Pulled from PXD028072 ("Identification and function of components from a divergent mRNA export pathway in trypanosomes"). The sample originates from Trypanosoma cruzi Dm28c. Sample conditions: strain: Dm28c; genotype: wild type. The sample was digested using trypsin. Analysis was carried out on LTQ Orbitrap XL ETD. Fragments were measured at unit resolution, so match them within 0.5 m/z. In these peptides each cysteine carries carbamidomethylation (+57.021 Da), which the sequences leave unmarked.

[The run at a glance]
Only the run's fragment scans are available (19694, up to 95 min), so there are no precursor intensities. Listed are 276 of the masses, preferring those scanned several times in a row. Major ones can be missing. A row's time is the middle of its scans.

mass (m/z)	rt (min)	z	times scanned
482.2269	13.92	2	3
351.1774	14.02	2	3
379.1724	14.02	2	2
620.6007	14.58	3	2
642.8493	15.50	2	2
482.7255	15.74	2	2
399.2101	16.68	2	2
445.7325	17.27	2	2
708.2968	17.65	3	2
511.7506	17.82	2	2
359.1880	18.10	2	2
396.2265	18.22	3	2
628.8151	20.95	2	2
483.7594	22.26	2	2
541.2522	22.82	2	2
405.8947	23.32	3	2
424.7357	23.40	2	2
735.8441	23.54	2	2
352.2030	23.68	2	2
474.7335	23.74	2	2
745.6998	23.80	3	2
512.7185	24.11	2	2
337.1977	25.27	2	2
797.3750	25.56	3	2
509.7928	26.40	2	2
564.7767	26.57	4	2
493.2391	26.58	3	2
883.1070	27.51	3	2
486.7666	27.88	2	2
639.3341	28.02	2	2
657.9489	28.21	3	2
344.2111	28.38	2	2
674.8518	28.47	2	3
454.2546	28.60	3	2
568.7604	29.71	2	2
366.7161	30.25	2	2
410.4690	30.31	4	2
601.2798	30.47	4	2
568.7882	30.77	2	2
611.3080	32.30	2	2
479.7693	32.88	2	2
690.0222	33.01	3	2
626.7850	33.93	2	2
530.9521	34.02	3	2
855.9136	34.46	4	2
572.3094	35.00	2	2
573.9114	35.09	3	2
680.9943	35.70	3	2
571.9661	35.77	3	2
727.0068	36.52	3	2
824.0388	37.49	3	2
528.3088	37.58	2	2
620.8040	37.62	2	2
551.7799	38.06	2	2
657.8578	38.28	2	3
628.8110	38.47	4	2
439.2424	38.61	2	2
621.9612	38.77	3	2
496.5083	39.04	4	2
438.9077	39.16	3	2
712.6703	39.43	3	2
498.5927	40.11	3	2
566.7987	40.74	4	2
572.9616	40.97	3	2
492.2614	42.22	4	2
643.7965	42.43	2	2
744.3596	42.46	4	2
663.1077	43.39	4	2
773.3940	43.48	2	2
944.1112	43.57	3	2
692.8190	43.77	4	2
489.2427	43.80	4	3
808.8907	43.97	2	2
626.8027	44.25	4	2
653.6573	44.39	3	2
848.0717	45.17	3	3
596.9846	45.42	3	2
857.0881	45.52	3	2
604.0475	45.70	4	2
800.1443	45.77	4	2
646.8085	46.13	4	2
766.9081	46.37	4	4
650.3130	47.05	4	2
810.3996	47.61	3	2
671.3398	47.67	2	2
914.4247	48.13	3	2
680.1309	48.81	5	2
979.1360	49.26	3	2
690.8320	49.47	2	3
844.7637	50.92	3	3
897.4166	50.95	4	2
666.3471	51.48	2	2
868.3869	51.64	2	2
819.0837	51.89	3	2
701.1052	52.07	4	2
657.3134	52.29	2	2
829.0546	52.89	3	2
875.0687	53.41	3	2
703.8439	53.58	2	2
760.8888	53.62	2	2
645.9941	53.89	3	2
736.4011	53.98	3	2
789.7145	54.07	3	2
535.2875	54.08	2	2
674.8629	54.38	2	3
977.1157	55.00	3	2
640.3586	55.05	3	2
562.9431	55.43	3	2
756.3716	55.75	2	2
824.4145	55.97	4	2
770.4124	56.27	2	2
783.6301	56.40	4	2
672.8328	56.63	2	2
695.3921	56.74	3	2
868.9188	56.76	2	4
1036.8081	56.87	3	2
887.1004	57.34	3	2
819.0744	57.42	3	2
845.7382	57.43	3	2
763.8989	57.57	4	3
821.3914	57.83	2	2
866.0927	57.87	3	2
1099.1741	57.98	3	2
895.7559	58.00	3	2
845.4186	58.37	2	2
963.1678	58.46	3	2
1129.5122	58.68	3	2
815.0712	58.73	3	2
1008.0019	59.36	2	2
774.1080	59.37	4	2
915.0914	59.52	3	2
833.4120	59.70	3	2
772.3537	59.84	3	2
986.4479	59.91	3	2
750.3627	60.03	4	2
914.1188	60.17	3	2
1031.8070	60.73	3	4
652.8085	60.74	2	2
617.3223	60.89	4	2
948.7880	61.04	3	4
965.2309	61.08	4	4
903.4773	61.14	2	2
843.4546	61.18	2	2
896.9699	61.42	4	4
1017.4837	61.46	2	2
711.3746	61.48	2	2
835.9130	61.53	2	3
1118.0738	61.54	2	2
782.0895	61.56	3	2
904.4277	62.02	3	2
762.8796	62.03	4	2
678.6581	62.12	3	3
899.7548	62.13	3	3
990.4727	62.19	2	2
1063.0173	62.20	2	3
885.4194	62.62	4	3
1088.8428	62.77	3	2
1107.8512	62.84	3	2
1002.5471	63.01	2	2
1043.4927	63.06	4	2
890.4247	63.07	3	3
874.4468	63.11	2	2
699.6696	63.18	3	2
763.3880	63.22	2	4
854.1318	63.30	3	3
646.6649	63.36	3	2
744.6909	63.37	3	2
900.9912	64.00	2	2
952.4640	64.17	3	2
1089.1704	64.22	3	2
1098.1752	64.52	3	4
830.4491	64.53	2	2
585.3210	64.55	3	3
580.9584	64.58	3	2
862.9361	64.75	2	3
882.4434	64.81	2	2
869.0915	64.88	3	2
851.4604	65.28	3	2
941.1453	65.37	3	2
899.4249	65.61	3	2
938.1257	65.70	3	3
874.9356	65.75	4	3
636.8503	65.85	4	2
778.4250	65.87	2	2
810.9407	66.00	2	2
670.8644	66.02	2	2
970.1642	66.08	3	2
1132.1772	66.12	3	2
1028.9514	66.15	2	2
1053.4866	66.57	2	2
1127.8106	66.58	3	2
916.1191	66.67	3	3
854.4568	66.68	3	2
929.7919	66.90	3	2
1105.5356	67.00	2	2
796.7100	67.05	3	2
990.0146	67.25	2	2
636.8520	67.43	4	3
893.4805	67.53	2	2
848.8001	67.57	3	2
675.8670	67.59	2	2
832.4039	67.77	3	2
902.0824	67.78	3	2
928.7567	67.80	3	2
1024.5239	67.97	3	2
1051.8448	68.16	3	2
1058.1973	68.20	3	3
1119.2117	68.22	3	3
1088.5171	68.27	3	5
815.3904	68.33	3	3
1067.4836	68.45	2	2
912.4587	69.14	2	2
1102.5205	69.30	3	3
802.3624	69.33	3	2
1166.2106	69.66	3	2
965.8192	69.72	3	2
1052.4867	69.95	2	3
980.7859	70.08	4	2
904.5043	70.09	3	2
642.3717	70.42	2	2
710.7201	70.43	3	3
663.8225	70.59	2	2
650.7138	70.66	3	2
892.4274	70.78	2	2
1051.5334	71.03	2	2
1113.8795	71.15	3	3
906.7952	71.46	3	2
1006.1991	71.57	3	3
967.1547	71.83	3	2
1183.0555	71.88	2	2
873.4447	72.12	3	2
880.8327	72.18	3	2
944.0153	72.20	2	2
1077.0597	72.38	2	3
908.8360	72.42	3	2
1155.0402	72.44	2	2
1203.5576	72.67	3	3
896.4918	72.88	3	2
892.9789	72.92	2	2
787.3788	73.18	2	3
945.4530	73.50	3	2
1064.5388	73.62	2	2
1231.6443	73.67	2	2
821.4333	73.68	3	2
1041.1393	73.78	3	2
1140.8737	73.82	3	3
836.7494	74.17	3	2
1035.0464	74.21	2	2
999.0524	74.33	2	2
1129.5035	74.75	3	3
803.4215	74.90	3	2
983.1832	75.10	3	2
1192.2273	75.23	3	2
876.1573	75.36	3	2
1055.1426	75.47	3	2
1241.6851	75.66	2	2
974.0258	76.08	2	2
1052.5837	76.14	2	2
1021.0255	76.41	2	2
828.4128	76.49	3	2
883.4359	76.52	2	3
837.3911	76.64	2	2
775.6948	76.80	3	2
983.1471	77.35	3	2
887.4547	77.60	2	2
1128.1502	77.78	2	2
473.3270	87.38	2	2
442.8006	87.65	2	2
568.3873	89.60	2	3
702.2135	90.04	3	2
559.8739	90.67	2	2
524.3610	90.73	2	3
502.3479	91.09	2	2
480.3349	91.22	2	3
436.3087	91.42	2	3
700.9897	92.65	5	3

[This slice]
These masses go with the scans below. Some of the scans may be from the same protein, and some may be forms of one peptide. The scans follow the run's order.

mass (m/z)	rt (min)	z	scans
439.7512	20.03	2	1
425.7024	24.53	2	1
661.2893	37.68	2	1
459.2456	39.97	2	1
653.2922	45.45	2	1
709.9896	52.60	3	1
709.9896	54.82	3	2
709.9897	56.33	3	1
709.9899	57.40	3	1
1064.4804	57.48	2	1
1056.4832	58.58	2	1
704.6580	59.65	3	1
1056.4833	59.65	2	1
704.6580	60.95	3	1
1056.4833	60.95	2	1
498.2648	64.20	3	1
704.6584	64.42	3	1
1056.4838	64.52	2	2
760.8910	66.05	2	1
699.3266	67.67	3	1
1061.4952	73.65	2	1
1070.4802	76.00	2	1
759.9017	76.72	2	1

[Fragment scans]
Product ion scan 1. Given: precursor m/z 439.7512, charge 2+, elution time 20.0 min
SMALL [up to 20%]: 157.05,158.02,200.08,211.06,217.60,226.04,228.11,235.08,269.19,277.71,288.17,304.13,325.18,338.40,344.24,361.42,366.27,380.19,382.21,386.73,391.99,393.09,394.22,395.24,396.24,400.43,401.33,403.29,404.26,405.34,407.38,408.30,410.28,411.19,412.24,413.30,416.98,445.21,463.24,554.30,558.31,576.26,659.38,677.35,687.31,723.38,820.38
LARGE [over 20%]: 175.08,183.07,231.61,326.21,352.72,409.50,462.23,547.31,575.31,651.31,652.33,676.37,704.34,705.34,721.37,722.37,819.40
Assignments:
- 157.05: y1-H2O
- 175.08: y1
- 200.08: a2
- 211.06: b2-NH3
- 228.11: b2
- 277.71: y4^2
- 304.13: y2
- 325.18: b3
- 326.21: y5^2
- 352.72: b6^2 or y6-H2O^2
- 445.21: b4-NH3
- 462.23: b4
- 463.24: b4 isotope
- 547.31: a5
- 554.30: y4
- 558.31: b5-NH3
- 575.31: b5
- 576.26: b5 isotope
- 651.31: y5
- 652.33: y5 isotope
- 676.37: a6
- 687.31: b6-NH3
- 704.34: b6
- 705.34: b6 isotope
- 722.37: y6
- 723.38: y6 isotope
Best candidate: RAPHLER
P(correct): 0.99

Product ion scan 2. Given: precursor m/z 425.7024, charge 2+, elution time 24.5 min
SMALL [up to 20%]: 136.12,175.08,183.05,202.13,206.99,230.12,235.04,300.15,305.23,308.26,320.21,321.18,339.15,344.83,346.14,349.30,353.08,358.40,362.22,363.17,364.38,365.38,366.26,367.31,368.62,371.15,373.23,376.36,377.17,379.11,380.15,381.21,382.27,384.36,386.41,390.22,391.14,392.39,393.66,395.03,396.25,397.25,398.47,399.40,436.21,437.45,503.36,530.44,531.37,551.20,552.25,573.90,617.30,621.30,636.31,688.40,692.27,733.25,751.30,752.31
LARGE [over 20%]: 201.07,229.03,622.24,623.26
Assignments:
- 201.07: a2
- 229.03: b2
- 300.15: b3
- 305.23: y3
- 397.25: b4-H2O
- 436.21: y4
- 551.20: y5
- 552.25: y5 isotope
- 622.24: y6
- 623.26: y6 isotope
- 733.25: y7-H2O
- 751.30: y7
- 752.31: y7 isotope
Best candidate: VEADMGTK
P(correct): 0.99

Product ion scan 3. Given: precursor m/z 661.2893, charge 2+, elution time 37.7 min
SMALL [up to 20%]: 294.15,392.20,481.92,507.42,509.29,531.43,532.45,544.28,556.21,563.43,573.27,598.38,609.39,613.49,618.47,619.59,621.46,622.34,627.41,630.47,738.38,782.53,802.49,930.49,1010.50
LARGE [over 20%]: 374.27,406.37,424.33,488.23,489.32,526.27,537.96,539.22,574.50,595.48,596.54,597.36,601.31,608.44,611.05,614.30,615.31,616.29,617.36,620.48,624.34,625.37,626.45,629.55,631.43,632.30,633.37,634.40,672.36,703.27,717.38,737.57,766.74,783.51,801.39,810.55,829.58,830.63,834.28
Assignments:
- 294.15: y2
- 374.27: b3-H2O
- 392.20: b3
- 488.23: y4
- 489.32: y4 isotope
- 539.22: y9^2
- 601.31: y5
- 672.36: y6
- 703.27: b6-H2O
- 801.39: y7
- 802.49: y7 isotope
- 834.28: b7
- 930.49: y8
- 1010.50: b9-H2O
Best candidate: EDFEEAIGHM(+15.99)K
P(correct): 0.99

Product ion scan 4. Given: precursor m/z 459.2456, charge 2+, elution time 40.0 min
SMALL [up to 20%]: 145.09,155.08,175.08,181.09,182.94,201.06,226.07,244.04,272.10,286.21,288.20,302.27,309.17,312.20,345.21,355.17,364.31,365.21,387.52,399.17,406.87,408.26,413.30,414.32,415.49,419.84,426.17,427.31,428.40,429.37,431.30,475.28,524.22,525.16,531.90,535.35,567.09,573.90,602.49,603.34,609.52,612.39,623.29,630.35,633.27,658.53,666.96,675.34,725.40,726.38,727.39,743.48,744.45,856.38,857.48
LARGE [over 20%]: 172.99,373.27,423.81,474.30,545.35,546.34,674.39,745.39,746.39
Assignments:
- 145.09: a2
- 155.08: b2-H2O
- 172.99: b2
- 175.08: y1
- 226.07: b3-H2O
- 288.20: y2
- 345.21: a4
- 355.17: b4-H2O
- 373.27: b4 or y6^2
- 423.81: y7^2
- 426.17: b5-H2O
- 427.31: b5-H2O isotope
- 474.30: y3
- 475.28: y3 isotope
- 545.35: y4
- 546.34: y4 isotope
- 612.39: b6-H2O
- 630.35: b6
- 674.39: y5
- 675.34: y5 isotope
- 725.40: b7-H2O
- 727.39: y6-H2O
- 743.48: b7
- 744.45: b7 isotope
- 745.39: y6
- 746.39: y6 isotope
Best candidate: ATAEAWIR
P(correct): 0.99

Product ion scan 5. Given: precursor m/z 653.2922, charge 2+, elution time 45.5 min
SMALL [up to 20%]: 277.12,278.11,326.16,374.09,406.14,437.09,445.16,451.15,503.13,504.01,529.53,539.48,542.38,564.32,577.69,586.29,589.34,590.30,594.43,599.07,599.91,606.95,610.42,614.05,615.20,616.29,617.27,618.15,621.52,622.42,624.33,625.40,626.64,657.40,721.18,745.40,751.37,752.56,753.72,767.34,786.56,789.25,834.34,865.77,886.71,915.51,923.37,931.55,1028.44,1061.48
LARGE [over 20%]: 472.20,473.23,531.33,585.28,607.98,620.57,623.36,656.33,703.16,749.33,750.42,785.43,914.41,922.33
Compared with scan 3, this peptide measures about 15.99 Da lighter. Recurring here: that scan's b7. Moved by the same mass: that scan's y2 to 278.11, y4 to 472.20, y5 to 585.28, y6 to 656.33, y7 to 785.43.
Assignments:
- 278.11: y2
- 374.09: b3-H2O
- 472.20: y4
- 473.23: y4 isotope
- 503.13: b4-H2O
- 531.33: y9^2
- 585.28: y5
- 586.29: y5 isotope
- 656.33: y6
- 657.40: y6 isotope
- 721.18: b6
- 767.34: y7-H2O
- 785.43: y7
- 786.56: y7 isotope
- 834.34: b7
- 914.41: y8
- 915.51: y8 isotope
- 1028.44: b9
- 1061.48: y9
Best candidate: EDFEEAIGHMK
P(correct): 0.99

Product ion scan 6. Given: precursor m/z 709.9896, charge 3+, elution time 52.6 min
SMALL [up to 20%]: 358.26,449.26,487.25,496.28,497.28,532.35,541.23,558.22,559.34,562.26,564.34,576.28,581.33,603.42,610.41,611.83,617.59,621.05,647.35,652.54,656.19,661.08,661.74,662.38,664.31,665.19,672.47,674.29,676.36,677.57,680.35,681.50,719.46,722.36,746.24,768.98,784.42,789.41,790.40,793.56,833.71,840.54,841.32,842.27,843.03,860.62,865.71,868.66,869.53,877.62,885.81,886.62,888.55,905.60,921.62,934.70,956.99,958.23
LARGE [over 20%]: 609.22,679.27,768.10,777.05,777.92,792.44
Assignments:
- 358.26: b5
- 449.26: y4
- 558.22: b7-H2O
- 559.34: b7-H2O isotope
- 562.26: y5
- 576.28: b7
- 611.83: b13-H2O^2
- 676.36: y6
- 768.10: y14-H2O^2
- 777.05: y14^2
- 789.41: y7
- 790.40: y7 isotope
- 840.54: b17^2
- 842.27: y15^2
- 885.81: y16^2
- 888.55: y8
- 921.62: y17^2
- 956.99: y18^2
Best candidate: SGAAASMPGM(+15.99)M(+15.99)DTVLNLGMNK
P(correct): 0.98

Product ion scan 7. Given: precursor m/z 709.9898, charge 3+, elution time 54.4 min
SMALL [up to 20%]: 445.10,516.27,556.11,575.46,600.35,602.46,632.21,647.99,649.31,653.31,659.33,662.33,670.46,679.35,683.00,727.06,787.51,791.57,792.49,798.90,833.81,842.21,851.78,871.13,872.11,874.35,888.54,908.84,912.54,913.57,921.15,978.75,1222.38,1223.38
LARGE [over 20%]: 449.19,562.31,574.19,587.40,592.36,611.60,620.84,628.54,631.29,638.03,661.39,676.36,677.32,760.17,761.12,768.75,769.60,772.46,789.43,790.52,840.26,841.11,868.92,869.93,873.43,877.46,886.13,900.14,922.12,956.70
The same precursor as scan 6, but 2 min later. A modification may sit on another residue here, which would move the fragments between the two sites. Shared peaks include that scan's b17^2, y4, y5, y6, y7, y8 and y16^2.
Assignments:
- 449.19: y4
- 562.31: y5
- 574.19: b7-H2O
- 592.36: b7
- 620.84: b13^2
- 659.33: y6-NH3
- 670.46: b14^2
- 676.36: y6
- 677.32: y6 isotope
- 727.06: b15^2
- 772.46: y7-NH3
- 789.43: y7
- 790.52: y7 isotope
- 840.26: b17^2
- 868.92: b18^2
- 886.13: y16^2
- 888.54: y8
Best candidate: SGAAASM(+15.99)PGMM(+15.99)DTVLNLGMNK
P(correct): 0.75
Other possibilities: SGAAASM(+15.99)PGM(+15.99)MDTVLNLGMNK (0.20)
These differ only in where the modification sits.

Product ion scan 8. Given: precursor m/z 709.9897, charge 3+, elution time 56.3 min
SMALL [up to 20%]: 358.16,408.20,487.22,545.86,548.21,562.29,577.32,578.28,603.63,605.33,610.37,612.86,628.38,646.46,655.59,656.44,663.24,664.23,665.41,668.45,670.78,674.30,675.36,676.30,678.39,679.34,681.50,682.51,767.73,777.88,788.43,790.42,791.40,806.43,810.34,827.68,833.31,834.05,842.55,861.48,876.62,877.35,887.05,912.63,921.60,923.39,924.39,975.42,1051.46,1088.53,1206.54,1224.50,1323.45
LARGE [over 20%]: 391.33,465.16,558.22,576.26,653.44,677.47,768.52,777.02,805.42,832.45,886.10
The same precursor as scan 6, but 4 min later. A modification may sit on another residue here, which would move the fragments between the two sites. Shared peaks include that scan's b5, b7, y14^2, y15^2, y16^2 and y17^2.
Assignments:
- 358.16: b5
- 408.20: y3
- 465.16: y4
- 548.21: a7
- 558.22: b7-H2O
- 562.29: b12^2
- 576.26: b7
- 577.32: b7 isotope
- 578.28: y5
- 612.86: b13^2
- 653.44: b14-H2O^2
- 674.30: y6-H2O
- 777.02: y14^2
- 788.43: y7-NH3
- 805.42: y7
- 806.43: y7 isotope
- 832.45: b17^2
- 842.55: y15^2
- 877.35: b10
- 886.10: y16^2
- 921.60: y17^2
- 1224.50: b13
- 1323.45: b14
Best candidate: SGAAASMPGM(+15.99)MDTVLNLGM(+15.99)NK
P(correct): 0.70
Other possibilities: SGAAASMPGMM(+15.99)DTVLNLGM(+15.99)NK (0.30)
These differ only in where the modification sits.

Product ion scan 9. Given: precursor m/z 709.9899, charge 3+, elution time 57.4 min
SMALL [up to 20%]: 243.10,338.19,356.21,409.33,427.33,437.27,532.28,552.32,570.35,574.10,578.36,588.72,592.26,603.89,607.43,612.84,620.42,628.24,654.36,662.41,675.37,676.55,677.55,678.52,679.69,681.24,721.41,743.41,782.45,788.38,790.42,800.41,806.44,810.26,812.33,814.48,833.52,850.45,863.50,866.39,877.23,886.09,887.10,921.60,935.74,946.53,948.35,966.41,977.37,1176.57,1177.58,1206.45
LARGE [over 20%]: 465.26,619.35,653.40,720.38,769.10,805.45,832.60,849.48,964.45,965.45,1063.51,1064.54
Assignments:
- 243.10: y2-H2O
- 427.33: b6-H2O
- 465.26: y4
- 578.36: y5
- 592.26: b7
- 603.89: b13-H2O^2
- 612.84: b13^2
- 653.40: b14-H2O^2
- 662.41: b14^2
- 675.37: y6-NH3
- 720.38: y13^2
- 769.10: y14^2
- 788.38: y7-NH3
- 805.45: y7
- 806.44: y7 isotope
- 832.60: b17^2
- 886.09: y16^2
- 921.60: y17^2
- 1206.45: b13-H2O
Best candidate: SGAAASM(+15.99)PGMMDTVLNLGM(+15.99)NK
P(correct): 0.90

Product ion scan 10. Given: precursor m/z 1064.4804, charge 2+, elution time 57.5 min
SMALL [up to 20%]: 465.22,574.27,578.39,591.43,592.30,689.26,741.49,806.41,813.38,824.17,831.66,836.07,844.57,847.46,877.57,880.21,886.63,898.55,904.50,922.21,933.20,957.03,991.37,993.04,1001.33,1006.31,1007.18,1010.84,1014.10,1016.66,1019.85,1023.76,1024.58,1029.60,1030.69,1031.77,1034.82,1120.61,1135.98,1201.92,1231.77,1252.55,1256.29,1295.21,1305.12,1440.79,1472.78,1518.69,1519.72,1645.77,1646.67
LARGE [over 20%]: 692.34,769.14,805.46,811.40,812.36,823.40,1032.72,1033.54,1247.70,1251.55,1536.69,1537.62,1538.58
Same neutral mass as scan 9, at another charge and at about the same time. Recurring here: that scan's b7, y4, y5, y7 and y14^2.
Assignments:
- 465.22: y4
- 574.27: b7-H2O
- 578.39: y5
- 592.30: b7
- 689.26: b8
- 692.34: y6
- 769.14: y14^2
- 805.46: y7
- 806.41: y7 isotope
- 904.50: y8
- 957.03: y18^2
- 1120.61: y10
- 1251.55: y11
- 1252.55: y11 isotope
- 1518.69: y14-H2O
- 1519.72: y14-NH3
- 1536.69: y14
- 1537.62: y14 isotope
- 1645.77: b17-H2O
- 1646.67: b17-H2O isotope
Best candidate: SGAAASM(+15.99)PGMMDTVLNLGM(+15.99)NK
P(correct): 0.99

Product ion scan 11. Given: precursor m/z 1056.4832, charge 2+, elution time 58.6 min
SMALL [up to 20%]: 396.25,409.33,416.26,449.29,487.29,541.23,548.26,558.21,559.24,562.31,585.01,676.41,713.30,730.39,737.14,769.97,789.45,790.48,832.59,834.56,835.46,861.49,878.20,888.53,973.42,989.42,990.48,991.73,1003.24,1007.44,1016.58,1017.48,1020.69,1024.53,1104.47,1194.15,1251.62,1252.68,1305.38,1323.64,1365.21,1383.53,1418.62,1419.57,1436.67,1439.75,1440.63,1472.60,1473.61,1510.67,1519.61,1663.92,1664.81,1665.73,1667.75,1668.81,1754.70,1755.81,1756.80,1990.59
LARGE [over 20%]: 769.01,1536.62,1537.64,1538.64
Against scan 10, the neutral mass is about 15.99 Da lighter. Recurring here: scan 10's y11, y14 and y14^2. Moved by the same mass: that scan's y4 to 449.29, y5 to 562.31, y6 to 676.41, y7 to 789.45, y8 to 888.53.
Assignments:
- 449.29: y4
- 548.26: a7
- 558.21: b7-H2O
- 559.24: b7-H2O isotope
- 562.31: y5
- 676.41: y6
- 730.39: b9
- 769.01: y14^2
- 789.45: y7
- 790.48: y7 isotope
- 834.56: y15^2
- 861.49: b10
- 878.20: y16^2
- 888.53: y8
- 989.42: y9
- 1104.47: y10
- 1251.62: y11
- 1252.68: y11 isotope
- 1323.64: b14
- 1418.62: b15-H2O
- 1436.67: b15
- 1439.75: y13
- 1519.61: y14-NH3
- 1536.62: y14
- 1537.64: y14 isotope
- 1663.92: b17
- 1664.81: b17 isotope
- 1667.75: y15
- 1668.81: y15 isotope
- 1754.70: y16
- 1755.81: y16 isotope
Best candidate: SGAAASMPGMM(+15.99)DTVLNLGMNK
P(correct): 0.98

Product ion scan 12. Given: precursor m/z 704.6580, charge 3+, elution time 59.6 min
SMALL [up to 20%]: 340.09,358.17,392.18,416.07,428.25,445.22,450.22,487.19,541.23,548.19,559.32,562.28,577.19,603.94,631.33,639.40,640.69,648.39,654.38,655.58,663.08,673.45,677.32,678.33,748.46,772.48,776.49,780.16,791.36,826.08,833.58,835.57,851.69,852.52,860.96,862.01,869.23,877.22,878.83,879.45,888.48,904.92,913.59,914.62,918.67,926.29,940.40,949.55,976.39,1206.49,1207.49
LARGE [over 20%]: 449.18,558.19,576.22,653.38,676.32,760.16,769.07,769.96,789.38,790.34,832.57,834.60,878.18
The same neutral mass as scan 11, in a different charge state. A modification may sit on another residue here, which would move the fragments between the two sites. The peaks in common include that scan's y4, y5, y6, y7, y8, y14^2, y15^2 and y16^2.
Assignments:
- 340.09: b5-H2O
- 358.17: b5
- 392.18: y3
- 445.22: b6
- 449.18: y4
- 450.22: y4 isotope
- 548.19: a7
- 558.19: b7-H2O
- 559.32: b7-H2O isotope
- 562.28: y5
- 576.22: b7
- 577.19: b7 isotope
- 603.94: b13-H2O^2
- 653.38: b14-H2O^2
- 676.32: y6
- 769.07: y14^2
- 789.38: y7
- 790.34: y7 isotope
- 832.57: b17^2
- 834.60: y15^2
- 860.96: b18^2
- 878.18: y16^2
- 888.48: y8
- 913.59: y17^2
- 926.29: b19^2
- 1206.49: b13-H2O
Best candidate: SGAAASMPGM(+15.99)MDTVLNLGMNK
P(correct): 0.80
Other possibilities: SGAAASMPGMM(+15.99)DTVLNLGMNK (0.20)
These differ only in where the modification sits.

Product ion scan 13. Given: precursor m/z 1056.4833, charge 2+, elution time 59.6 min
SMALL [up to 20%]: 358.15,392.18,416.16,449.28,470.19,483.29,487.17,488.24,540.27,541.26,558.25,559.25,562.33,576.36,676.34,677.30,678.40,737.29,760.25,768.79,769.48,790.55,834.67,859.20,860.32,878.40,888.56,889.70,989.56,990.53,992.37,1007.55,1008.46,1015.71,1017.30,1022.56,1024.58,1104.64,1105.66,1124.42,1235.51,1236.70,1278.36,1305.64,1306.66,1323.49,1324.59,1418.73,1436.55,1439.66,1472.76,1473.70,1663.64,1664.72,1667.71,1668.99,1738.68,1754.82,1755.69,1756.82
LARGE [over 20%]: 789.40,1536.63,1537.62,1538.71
The same precursor as scan 11. A modification may sit on another residue here, which would move the fragments between the two sites. Shared peaks include scan 11's y8, y9, y10, y13, y14, y14^2, y15 and y16.
Assignments:
- 358.15: b5
- 392.18: y3
- 449.28: y4
- 558.25: b7-H2O
- 559.25: b7-H2O isotope
- 562.33: y5
- 576.36: b7
- 676.34: y6
- 677.30: y6 isotope
- 768.79: y14^2
- 789.40: y7
- 790.55: y7 isotope
- 859.20: b10-H2O
- 888.56: y8
- 989.56: y9
- 1008.46: b11
- 1104.64: y10
- 1105.66: y10 isotope
- 1235.51: y11
- 1236.70: y11 isotope
- 1305.64: b14-H2O
- 1323.49: b14
- 1418.73: b15-H2O
- 1436.55: b15
- 1439.66: y13
- 1536.63: y14
- 1537.62: y14 isotope
- 1663.64: b17
- 1664.72: b17 isotope
- 1667.71: y15
- 1754.82: y16
- 1755.69: y16 isotope
Best candidate: SGAAASMPGM(+15.99)MDTVLNLGMNK
P(correct): 0.98

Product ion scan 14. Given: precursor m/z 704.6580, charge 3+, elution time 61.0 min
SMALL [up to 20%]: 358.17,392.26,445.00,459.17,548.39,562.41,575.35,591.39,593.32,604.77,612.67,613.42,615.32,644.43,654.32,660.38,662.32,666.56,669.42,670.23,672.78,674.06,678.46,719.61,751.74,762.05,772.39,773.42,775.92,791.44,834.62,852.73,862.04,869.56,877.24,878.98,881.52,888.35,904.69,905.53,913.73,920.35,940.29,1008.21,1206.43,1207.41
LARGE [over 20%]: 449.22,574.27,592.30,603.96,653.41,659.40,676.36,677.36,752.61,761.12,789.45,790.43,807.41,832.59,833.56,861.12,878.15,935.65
Same neutral mass as scan 13, at another charge. A modification may sit on another residue here, which would move the fragments between the two sites. Shared peaks include that scan's b5, y3, y4, y6, y7 and y8.
Assignments:
- 358.17: b5
- 392.26: y3
- 445.00: y8^2 or b6
- 449.22: y4
- 562.41: y5 or b12^2
- 574.27: b7-H2O
- 592.30: b7
- 593.32: b7 isotope
- 612.67: b13^2
- 653.41: b14-H2O^2
- 659.40: y6-NH3
- 660.38: y6-NH3 isotope
- 662.32: b14^2
- 676.36: y6
- 761.12: y14^2
- 772.39: y7-NH3
- 775.92: b16^2
- 789.45: y7
- 790.43: y7 isotope
- 832.59: b17^2
- 861.12: b18^2
- 877.24: b10
- 878.15: y16^2
- 888.35: y8
- 913.73: y17^2
Best candidate: SGAAASM(+15.99)PGMMDTVLNLGMNK
P(correct): 0.99

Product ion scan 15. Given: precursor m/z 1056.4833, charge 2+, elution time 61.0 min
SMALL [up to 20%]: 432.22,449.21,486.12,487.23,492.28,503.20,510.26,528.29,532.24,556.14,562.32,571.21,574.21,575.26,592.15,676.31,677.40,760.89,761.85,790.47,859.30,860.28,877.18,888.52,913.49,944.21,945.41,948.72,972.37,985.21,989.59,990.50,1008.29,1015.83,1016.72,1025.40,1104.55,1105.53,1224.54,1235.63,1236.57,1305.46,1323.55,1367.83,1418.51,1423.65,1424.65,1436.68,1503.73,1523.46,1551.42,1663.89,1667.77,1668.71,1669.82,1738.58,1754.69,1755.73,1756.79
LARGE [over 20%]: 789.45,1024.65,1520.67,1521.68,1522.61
The same precursor as scan 13. A modification may sit on another residue here, which would move the fragments between the two sites. Shared peaks include that scan's y5, y6, y7, y8, y9, y10, y11 and y15.
Assignments:
- 432.22: y4-NH3
- 449.21: y4
- 562.32: y5
- 574.21: b7-H2O
- 592.15: b7
- 676.31: y6
- 677.40: y6 isotope
- 760.89: y14^2
- 789.45: y7
- 790.47: y7 isotope
- 859.30: b10-H2O
- 860.28: b10-H2O isotope
- 888.52: y8
- 913.49: y17^2
- 989.59: y9
- 1008.29: b11
- 1104.55: y10
- 1224.54: b13
- 1235.63: y11
- 1236.57: y11 isotope
- 1305.46: b14-H2O
- 1323.55: b14
- 1423.65: y13
- 1424.65: y13 isotope
- 1436.68: b15
- 1503.73: y14-NH3
- 1520.67: y14
- 1521.68: y14 isotope
- 1663.89: b17
- 1667.77: y15
- 1668.71: y15 isotope
Best candidate: SGAAASM(+15.99)PGMMDTVLNLGMNK
P(correct): 0.99

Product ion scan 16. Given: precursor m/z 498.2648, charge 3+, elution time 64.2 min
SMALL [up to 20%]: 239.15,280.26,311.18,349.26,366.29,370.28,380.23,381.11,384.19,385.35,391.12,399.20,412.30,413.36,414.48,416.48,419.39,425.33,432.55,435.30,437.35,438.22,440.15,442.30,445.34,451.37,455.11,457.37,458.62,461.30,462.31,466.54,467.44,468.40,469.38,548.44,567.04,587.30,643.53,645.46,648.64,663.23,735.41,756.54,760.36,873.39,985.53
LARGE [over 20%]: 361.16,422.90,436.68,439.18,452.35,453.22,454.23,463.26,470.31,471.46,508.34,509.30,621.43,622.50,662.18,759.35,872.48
Assignments:
- 311.18: y5^2
- 361.16: y3
- 380.23: b7^2
- 416.48: y7^2
- 419.39: b4
- 436.68: b8^2
- 508.34: y4
- 509.30: y4 isotope
- 567.04: b10^2
- 587.30: y10^2
- 621.43: y5
- 622.50: y5 isotope
- 662.18: b6
- 663.23: b6 isotope
- 759.35: b7
- 760.36: b7 isotope
- 872.48: b8
- 873.39: b8 isotope
- 985.53: b9
Best candidate: FGDVENPLLFSVR
P(correct): 0.99

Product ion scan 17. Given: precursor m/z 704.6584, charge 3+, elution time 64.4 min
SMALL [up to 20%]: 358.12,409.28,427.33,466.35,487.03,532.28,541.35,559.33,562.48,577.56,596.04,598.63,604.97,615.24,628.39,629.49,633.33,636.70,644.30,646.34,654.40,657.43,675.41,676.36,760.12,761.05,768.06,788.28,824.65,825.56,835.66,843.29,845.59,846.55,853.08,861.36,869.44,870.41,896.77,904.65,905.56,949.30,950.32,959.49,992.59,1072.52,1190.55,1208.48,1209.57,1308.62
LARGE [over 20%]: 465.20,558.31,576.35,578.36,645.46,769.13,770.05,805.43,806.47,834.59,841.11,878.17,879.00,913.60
Same precursor as scan 14, but 3 min later. A modification may sit on another residue here, which would move the fragments between the two sites. The peaks in common include that scan's b5, y16^2 and y17^2.
Assignments:
- 358.12: b5
- 427.33: b6-H2O
- 465.20: y4
- 466.35: y4 isotope
- 558.31: b7-H2O
- 559.33: b7-H2O isotope
- 576.35: b7
- 578.36: y5
- 596.04: b13-H2O^2
- 604.97: b13^2
- 645.46: b14-H2O^2
- 654.40: b14^2
- 675.41: y6-NH3
- 676.36: y6-NH3 isotope
- 760.12: y14-H2O^2
- 768.06: b16^2
- 769.13: y14^2
- 805.43: y7
- 806.47: y7 isotope
- 824.65: b17^2
- 825.56: y15-H2O^2
- 834.59: y15^2
- 853.08: b18^2
- 861.36: b10
- 878.17: y16^2
- 904.65: y8
- 905.56: y8 isotope
- 913.60: y17^2
- 949.30: y18^2
- 992.59: b11
- 1190.55: b13-H2O
- 1208.48: b13
- 1209.57: b13 isotope
Best candidate: SGAAASMPGMMDTVLNLGM(+15.99)NK
P(correct): 0.99

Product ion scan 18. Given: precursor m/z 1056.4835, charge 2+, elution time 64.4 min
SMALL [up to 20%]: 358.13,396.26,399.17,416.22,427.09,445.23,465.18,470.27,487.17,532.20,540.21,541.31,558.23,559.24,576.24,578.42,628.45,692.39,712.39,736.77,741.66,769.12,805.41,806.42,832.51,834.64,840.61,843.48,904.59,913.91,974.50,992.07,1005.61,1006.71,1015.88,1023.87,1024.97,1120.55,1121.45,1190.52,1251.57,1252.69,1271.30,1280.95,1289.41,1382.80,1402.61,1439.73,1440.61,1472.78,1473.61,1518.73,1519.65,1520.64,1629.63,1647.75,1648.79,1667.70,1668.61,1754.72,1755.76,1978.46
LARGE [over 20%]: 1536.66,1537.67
Same precursor as scan 13, but 5 min later. A modification may sit on another residue here, which would move the fragments between the two sites. The peaks in common include scan 13's b5, b7, y13, y14, y14^2, y15 and y16.
Assignments:
- 358.13: b5
- 427.09: b6-H2O
- 445.23: b6
- 465.18: y4
- 558.23: b7-H2O
- 559.24: b7-H2O isotope
- 576.24: b7
- 578.42: y5
- 692.39: y6
- 712.39: b9-H2O
- 769.12: y14^2
- 805.41: y7
- 806.42: y7 isotope
- 834.64: y15^2
- 843.48: b10-H2O
- 904.59: y8
- 974.50: b11-H2O
- 1005.61: y9
- 1006.71: y9 isotope
- 1120.55: y10
- 1121.45: y10 isotope
- 1190.52: b13-H2O
- 1251.57: y11
- 1252.69: y11 isotope
- 1289.41: b14-H2O
- 1382.80: y12
- 1402.61: b15-H2O
- 1439.73: y13
- 1440.61: y13 isotope
- 1518.73: y14-H2O
- 1519.65: y14-NH3
- 1520.64: y14-NH3 isotope
- 1536.66: y14
- 1537.67: y14 isotope
- 1629.63: b17-H2O
- 1647.75: b17
- 1648.79: b17 isotope
- 1667.70: y15
- 1668.61: y15 isotope
- 1754.72: y16
- 1755.76: y16 isotope
Best candidate: SGAAASMPGMMDTVLNLGM(+15.99)NK
P(correct): 0.99

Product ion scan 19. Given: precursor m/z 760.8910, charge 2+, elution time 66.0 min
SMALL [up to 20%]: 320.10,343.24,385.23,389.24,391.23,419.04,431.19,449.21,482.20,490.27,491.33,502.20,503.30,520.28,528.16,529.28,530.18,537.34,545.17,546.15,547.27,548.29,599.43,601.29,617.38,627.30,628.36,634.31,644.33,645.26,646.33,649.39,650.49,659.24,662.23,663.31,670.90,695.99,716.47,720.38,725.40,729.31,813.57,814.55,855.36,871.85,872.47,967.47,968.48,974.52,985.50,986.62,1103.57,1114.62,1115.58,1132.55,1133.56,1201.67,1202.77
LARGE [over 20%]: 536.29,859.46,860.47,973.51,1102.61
Relative to scan 16, this peptide measures about 27.99 Da heavier. Recurring here: scan 16's b4, b6, b8 and b9. Moved by the same mass: that scan's y3 to 389.24, y4 to 536.29, y5 to 649.39.
Assignments:
- 320.10: b3
- 389.24: y3
- 391.23: a4
- 419.04: b4
- 520.28: a5
- 530.18: b5-H2O
- 536.29: y4
- 537.34: y4 isotope
- 548.29: b5
- 634.31: a6
- 645.26: b6-NH3
- 646.33: b6-NH3 isotope
- 649.39: y5
- 650.49: y5 isotope
- 662.23: b6
- 663.31: b6 isotope
- 855.36: b8-NH3
- 859.46: y7
- 860.47: y7 isotope
- 872.47: b8
- 968.48: b9-NH3
- 973.51: y8
- 974.52: y8 isotope
- 985.50: b9
- 986.62: b9 isotope
- 1102.61: y9
- 1103.57: y9 isotope
- 1115.58: b10-NH3
- 1132.55: b10
- 1133.56: b10 isotope
- 1201.67: y10
- 1202.77: y10 isotope
Best candidate: FGDVENPLLFS(+27.99)VR
P(correct): 0.85

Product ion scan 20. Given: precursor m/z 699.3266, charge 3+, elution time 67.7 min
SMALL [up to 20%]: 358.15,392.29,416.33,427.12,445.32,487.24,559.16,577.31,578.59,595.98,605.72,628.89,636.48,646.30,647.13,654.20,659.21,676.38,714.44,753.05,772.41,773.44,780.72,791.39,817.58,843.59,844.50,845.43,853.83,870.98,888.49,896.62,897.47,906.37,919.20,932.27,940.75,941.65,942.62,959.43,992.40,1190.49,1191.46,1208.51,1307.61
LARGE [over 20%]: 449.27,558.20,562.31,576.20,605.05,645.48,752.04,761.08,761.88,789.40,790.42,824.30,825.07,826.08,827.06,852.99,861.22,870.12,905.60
Compared with scan 11, this peptide measures about 15.99 Da lighter. Shared peaks include that scan's y4, y5, y6, y7 and y8. Moved by the same mass, divided by the ion's charge: that scan's b14 to 1307.61, y14^2 to 761.08, y16^2 to 870.12.
Assignments:
- 358.15: b5
- 392.29: y3
- 427.12: b6-H2O
- 449.27: y4
- 558.20: b7-H2O
- 559.16: b7-H2O isotope
- 562.31: y5
- 576.20: b7
- 577.31: b7 isotope
- 595.98: b13-H2O^2
- 605.05: b13^2
- 645.48: b14-H2O^2
- 654.20: b14^2
- 676.38: y6
- 761.08: y14^2
- 772.41: y7-NH3
- 773.44: y7-NH3 isotope
- 789.40: y7
- 790.42: y7 isotope
- 824.30: b17^2
- 852.99: b18^2
- 870.12: y16^2
- 888.49: y8
- 905.60: y17^2
- 992.40: b11
- 1190.49: b13-H2O
- 1191.46: b13-H2O isotope
- 1208.51: b13
- 1307.61: b14
Best candidate: SGAAASMPGMMDTVLNLGMNK
P(correct): 0.99

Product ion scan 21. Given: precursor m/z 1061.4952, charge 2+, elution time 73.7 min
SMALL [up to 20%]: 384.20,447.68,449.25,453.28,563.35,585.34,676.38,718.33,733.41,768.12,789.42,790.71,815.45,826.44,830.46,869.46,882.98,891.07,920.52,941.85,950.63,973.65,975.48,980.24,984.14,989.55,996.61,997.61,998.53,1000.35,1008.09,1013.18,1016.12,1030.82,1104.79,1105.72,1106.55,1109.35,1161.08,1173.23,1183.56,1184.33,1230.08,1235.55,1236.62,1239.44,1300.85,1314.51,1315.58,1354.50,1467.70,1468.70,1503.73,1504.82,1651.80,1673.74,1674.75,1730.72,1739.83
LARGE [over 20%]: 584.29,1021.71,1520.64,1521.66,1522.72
Compared with scan 20, this peptide measures about 26.02 Da heavier. Recurring here: scan 20's y4, y6 and y7. Moved by the same mass: that scan's b5 to 384.20.
Assignments:
- 384.20: b5
- 449.25: y4
- 453.28: b6-H2O
- 584.29: b7-H2O
- 585.34: b7-H2O isotope
- 676.38: y6
- 789.42: y7
- 826.44: y15^2
- 869.46: b10-H2O
- 989.55: y9
- 1000.35: b11-H2O
- 1235.55: y11
- 1236.62: y11 isotope
- 1315.58: b14-H2O
- 1503.73: y14-NH3
- 1520.64: y14
- 1521.66: y14 isotope
- 1651.80: y15
- 1673.74: b17
- 1730.72: b18
Best candidate: (+26.02)-SGAAASMPGMMDTVLNLGMNK
P(correct): 0.65

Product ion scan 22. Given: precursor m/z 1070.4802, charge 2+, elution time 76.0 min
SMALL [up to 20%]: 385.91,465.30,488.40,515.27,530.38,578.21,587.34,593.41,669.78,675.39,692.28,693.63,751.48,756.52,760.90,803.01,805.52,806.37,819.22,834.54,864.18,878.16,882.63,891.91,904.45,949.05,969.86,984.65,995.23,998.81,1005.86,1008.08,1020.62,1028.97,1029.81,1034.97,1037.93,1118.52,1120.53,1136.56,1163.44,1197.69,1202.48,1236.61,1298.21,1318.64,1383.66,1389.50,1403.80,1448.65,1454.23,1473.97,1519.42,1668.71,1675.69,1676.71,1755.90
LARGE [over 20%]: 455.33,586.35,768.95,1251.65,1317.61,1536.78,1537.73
Assignments:
- 455.33: b6-H2O
- 465.30: y4
- 578.21: y5
- 586.35: b7-H2O
- 587.34: b7-H2O isotope
- 675.39: y6-NH3
- 692.28: y6
- 768.95: y14^2
- 805.52: y7
- 806.37: y7 isotope
- 834.54: y15^2
- 878.16: y16^2
- 904.45: y8
- 949.05: y18^2
- 984.65: y19^2
- 1020.62: b11
- 1120.53: y10
- 1236.61: b13
- 1251.65: y11
- 1317.61: b14-H2O
- 1318.64: b14-H2O isotope
- 1448.65: b15
- 1536.78: y14
- 1537.73: y14 isotope
- 1675.69: b17
- 1676.71: b17 isotope
Best candidate: (+27.99)-SGAAASMPGMMDTVLNLGM(+15.99)NK
P(correct): 0.45
Other possibilities: S(+27.99)GAAASMPGMMDTVLNLGM(+15.99)NK (0.25); SGAAAS(+27.99)MPGMMDTVLNLGM(+15.99)NK (0.10)
These differ only in where the modification sits.

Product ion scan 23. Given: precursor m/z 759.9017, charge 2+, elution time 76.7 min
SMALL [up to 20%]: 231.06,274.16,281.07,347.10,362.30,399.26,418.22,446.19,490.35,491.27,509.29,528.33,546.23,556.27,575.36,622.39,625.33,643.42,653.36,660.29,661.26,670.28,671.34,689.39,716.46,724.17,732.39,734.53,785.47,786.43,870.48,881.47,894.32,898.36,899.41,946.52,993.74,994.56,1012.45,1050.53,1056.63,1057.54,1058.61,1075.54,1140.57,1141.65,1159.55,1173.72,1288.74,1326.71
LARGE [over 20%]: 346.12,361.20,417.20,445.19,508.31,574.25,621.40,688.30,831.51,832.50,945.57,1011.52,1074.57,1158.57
Compared with scan 16, the neutral mass is about 26.02 Da heavier. The peaks in common include that scan's y3, y4 and y5. Shifted by that mass: that scan's b4 to 445.19, b6 to 688.30, b7 to 785.47, b8 to 898.36, b9 to 1011.52.
Assignments:
- 274.16: y2
- 346.12: b3
- 361.20: y3
- 362.30: y3 isotope
- 417.20: a4
- 445.19: b4
- 446.19: b4 isotope
- 490.35: y4-H2O
- 491.27: y4-NH3
- 508.31: y4
- 509.29: y4 isotope
- 546.23: a5
- 556.27: b5-H2O
- 574.25: b5
- 575.36: b5 isotope
- 621.40: y5
- 622.39: y5 isotope
- 660.29: a6
- 670.28: b6-H2O
- 671.34: b6-NH3
- 688.30: b6
- 689.39: b6 isotope
- 716.46: y6-H2O
- 734.53: y6
- 785.47: b7
- 786.43: b7 isotope
- 831.51: y7
- 832.50: y7 isotope
- 881.47: b8-NH3
- 898.36: b8
- 899.41: b8 isotope
- 945.57: y8
- 946.52: y8 isotope
- 994.56: b9-NH3
- 1011.52: b9
- 1012.45: b9 isotope
- 1056.63: y9-H2O
- 1057.54: y9-NH3
- 1058.61: y9-NH3 isotope
- 1074.57: y9
- 1075.54: y9 isotope
- 1140.57: b10-H2O
- 1141.65: b10-NH3
- 1158.57: b10
- 1159.55: b10 isotope
- 1173.72: y10
- 1288.74: y11
- 1326.71: b12-H2O
Best candidate: (+26.02)-FGDVENPLLFSVR
P(correct): 0.90

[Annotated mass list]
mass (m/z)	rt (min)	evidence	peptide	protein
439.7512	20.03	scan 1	RAPHLER	ppdk2
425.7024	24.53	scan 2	VEADMGTK	ppdk2
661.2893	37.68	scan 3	EDFEEAIGHM(+15.99)K	ppdk2
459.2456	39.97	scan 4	ATAEAWIR	ppdk2
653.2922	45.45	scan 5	EDFEEAIGHMK	ppdk2
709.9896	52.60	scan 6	SGAAASMPGM(+15.99)M(+15.99)DTVLNLGMNK	ppdk2
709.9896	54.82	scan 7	SGAAASM(+15.99)PGMM(+15.99)DTVLNLGMNK (site uncertain)	ppdk2
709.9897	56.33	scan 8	SGAAASMPGM(+15.99)MDTVLNLGM(+15.99)NK (site uncertain)	ppdk2
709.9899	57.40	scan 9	SGAAASM(+15.99)PGMMDTVLNLGM(+15.99)NK	ppdk2
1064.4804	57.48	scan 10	SGAAASM(+15.99)PGMMDTVLNLGM(+15.99)NK	ppdk2
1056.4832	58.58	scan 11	SGAAASMPGMM(+15.99)DTVLNLGMNK	ppdk2
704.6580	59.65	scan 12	SGAAASMPGM(+15.99)MDTVLNLGMNK (site uncertain)	ppdk2
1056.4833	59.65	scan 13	SGAAASMPGM(+15.99)MDTVLNLGMNK	ppdk2
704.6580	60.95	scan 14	SGAAASM(+15.99)PGMMDTVLNLGMNK	ppdk2
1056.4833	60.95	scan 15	SGAAASM(+15.99)PGMMDTVLNLGMNK	ppdk2
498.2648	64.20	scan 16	FGDVENPLLFSVR	ppdk2
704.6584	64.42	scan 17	SGAAASMPGMMDTVLNLGM(+15.99)NK	ppdk2
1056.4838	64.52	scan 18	SGAAASMPGMMDTVLNLGM(+15.99)NK	ppdk2
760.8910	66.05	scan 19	FGDVENPLLFS(+27.99)VR	ppdk2
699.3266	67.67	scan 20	SGAAASMPGMMDTVLNLGMNK	ppdk2
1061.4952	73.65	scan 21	(+26.02)-SGAAASMPGMMDTVLNLGMNK (uncertain)	ppdk2, if the peptide is right
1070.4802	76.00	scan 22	(+27.99)-SGAAASMPGMMDTVLNLGM(+15.99)NK (site uncertain)	ppdk2
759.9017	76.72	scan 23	(+26.02)-FGDVENPLLFSVR	ppdk2

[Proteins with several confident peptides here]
- Scans 1, 2, 3, 4, 5, 6, 7, 8, 9, 10, 11, 12, 13, 14, 15, 16, 17, 18, 19, 20, 22 and 23: 6 peptides of Pyruvate, phosphate dikinase (ppdk2, Q9GN79). These scans cover residues 77-133 and 156-166 of its 913 residues. Scan 21 may belong here too.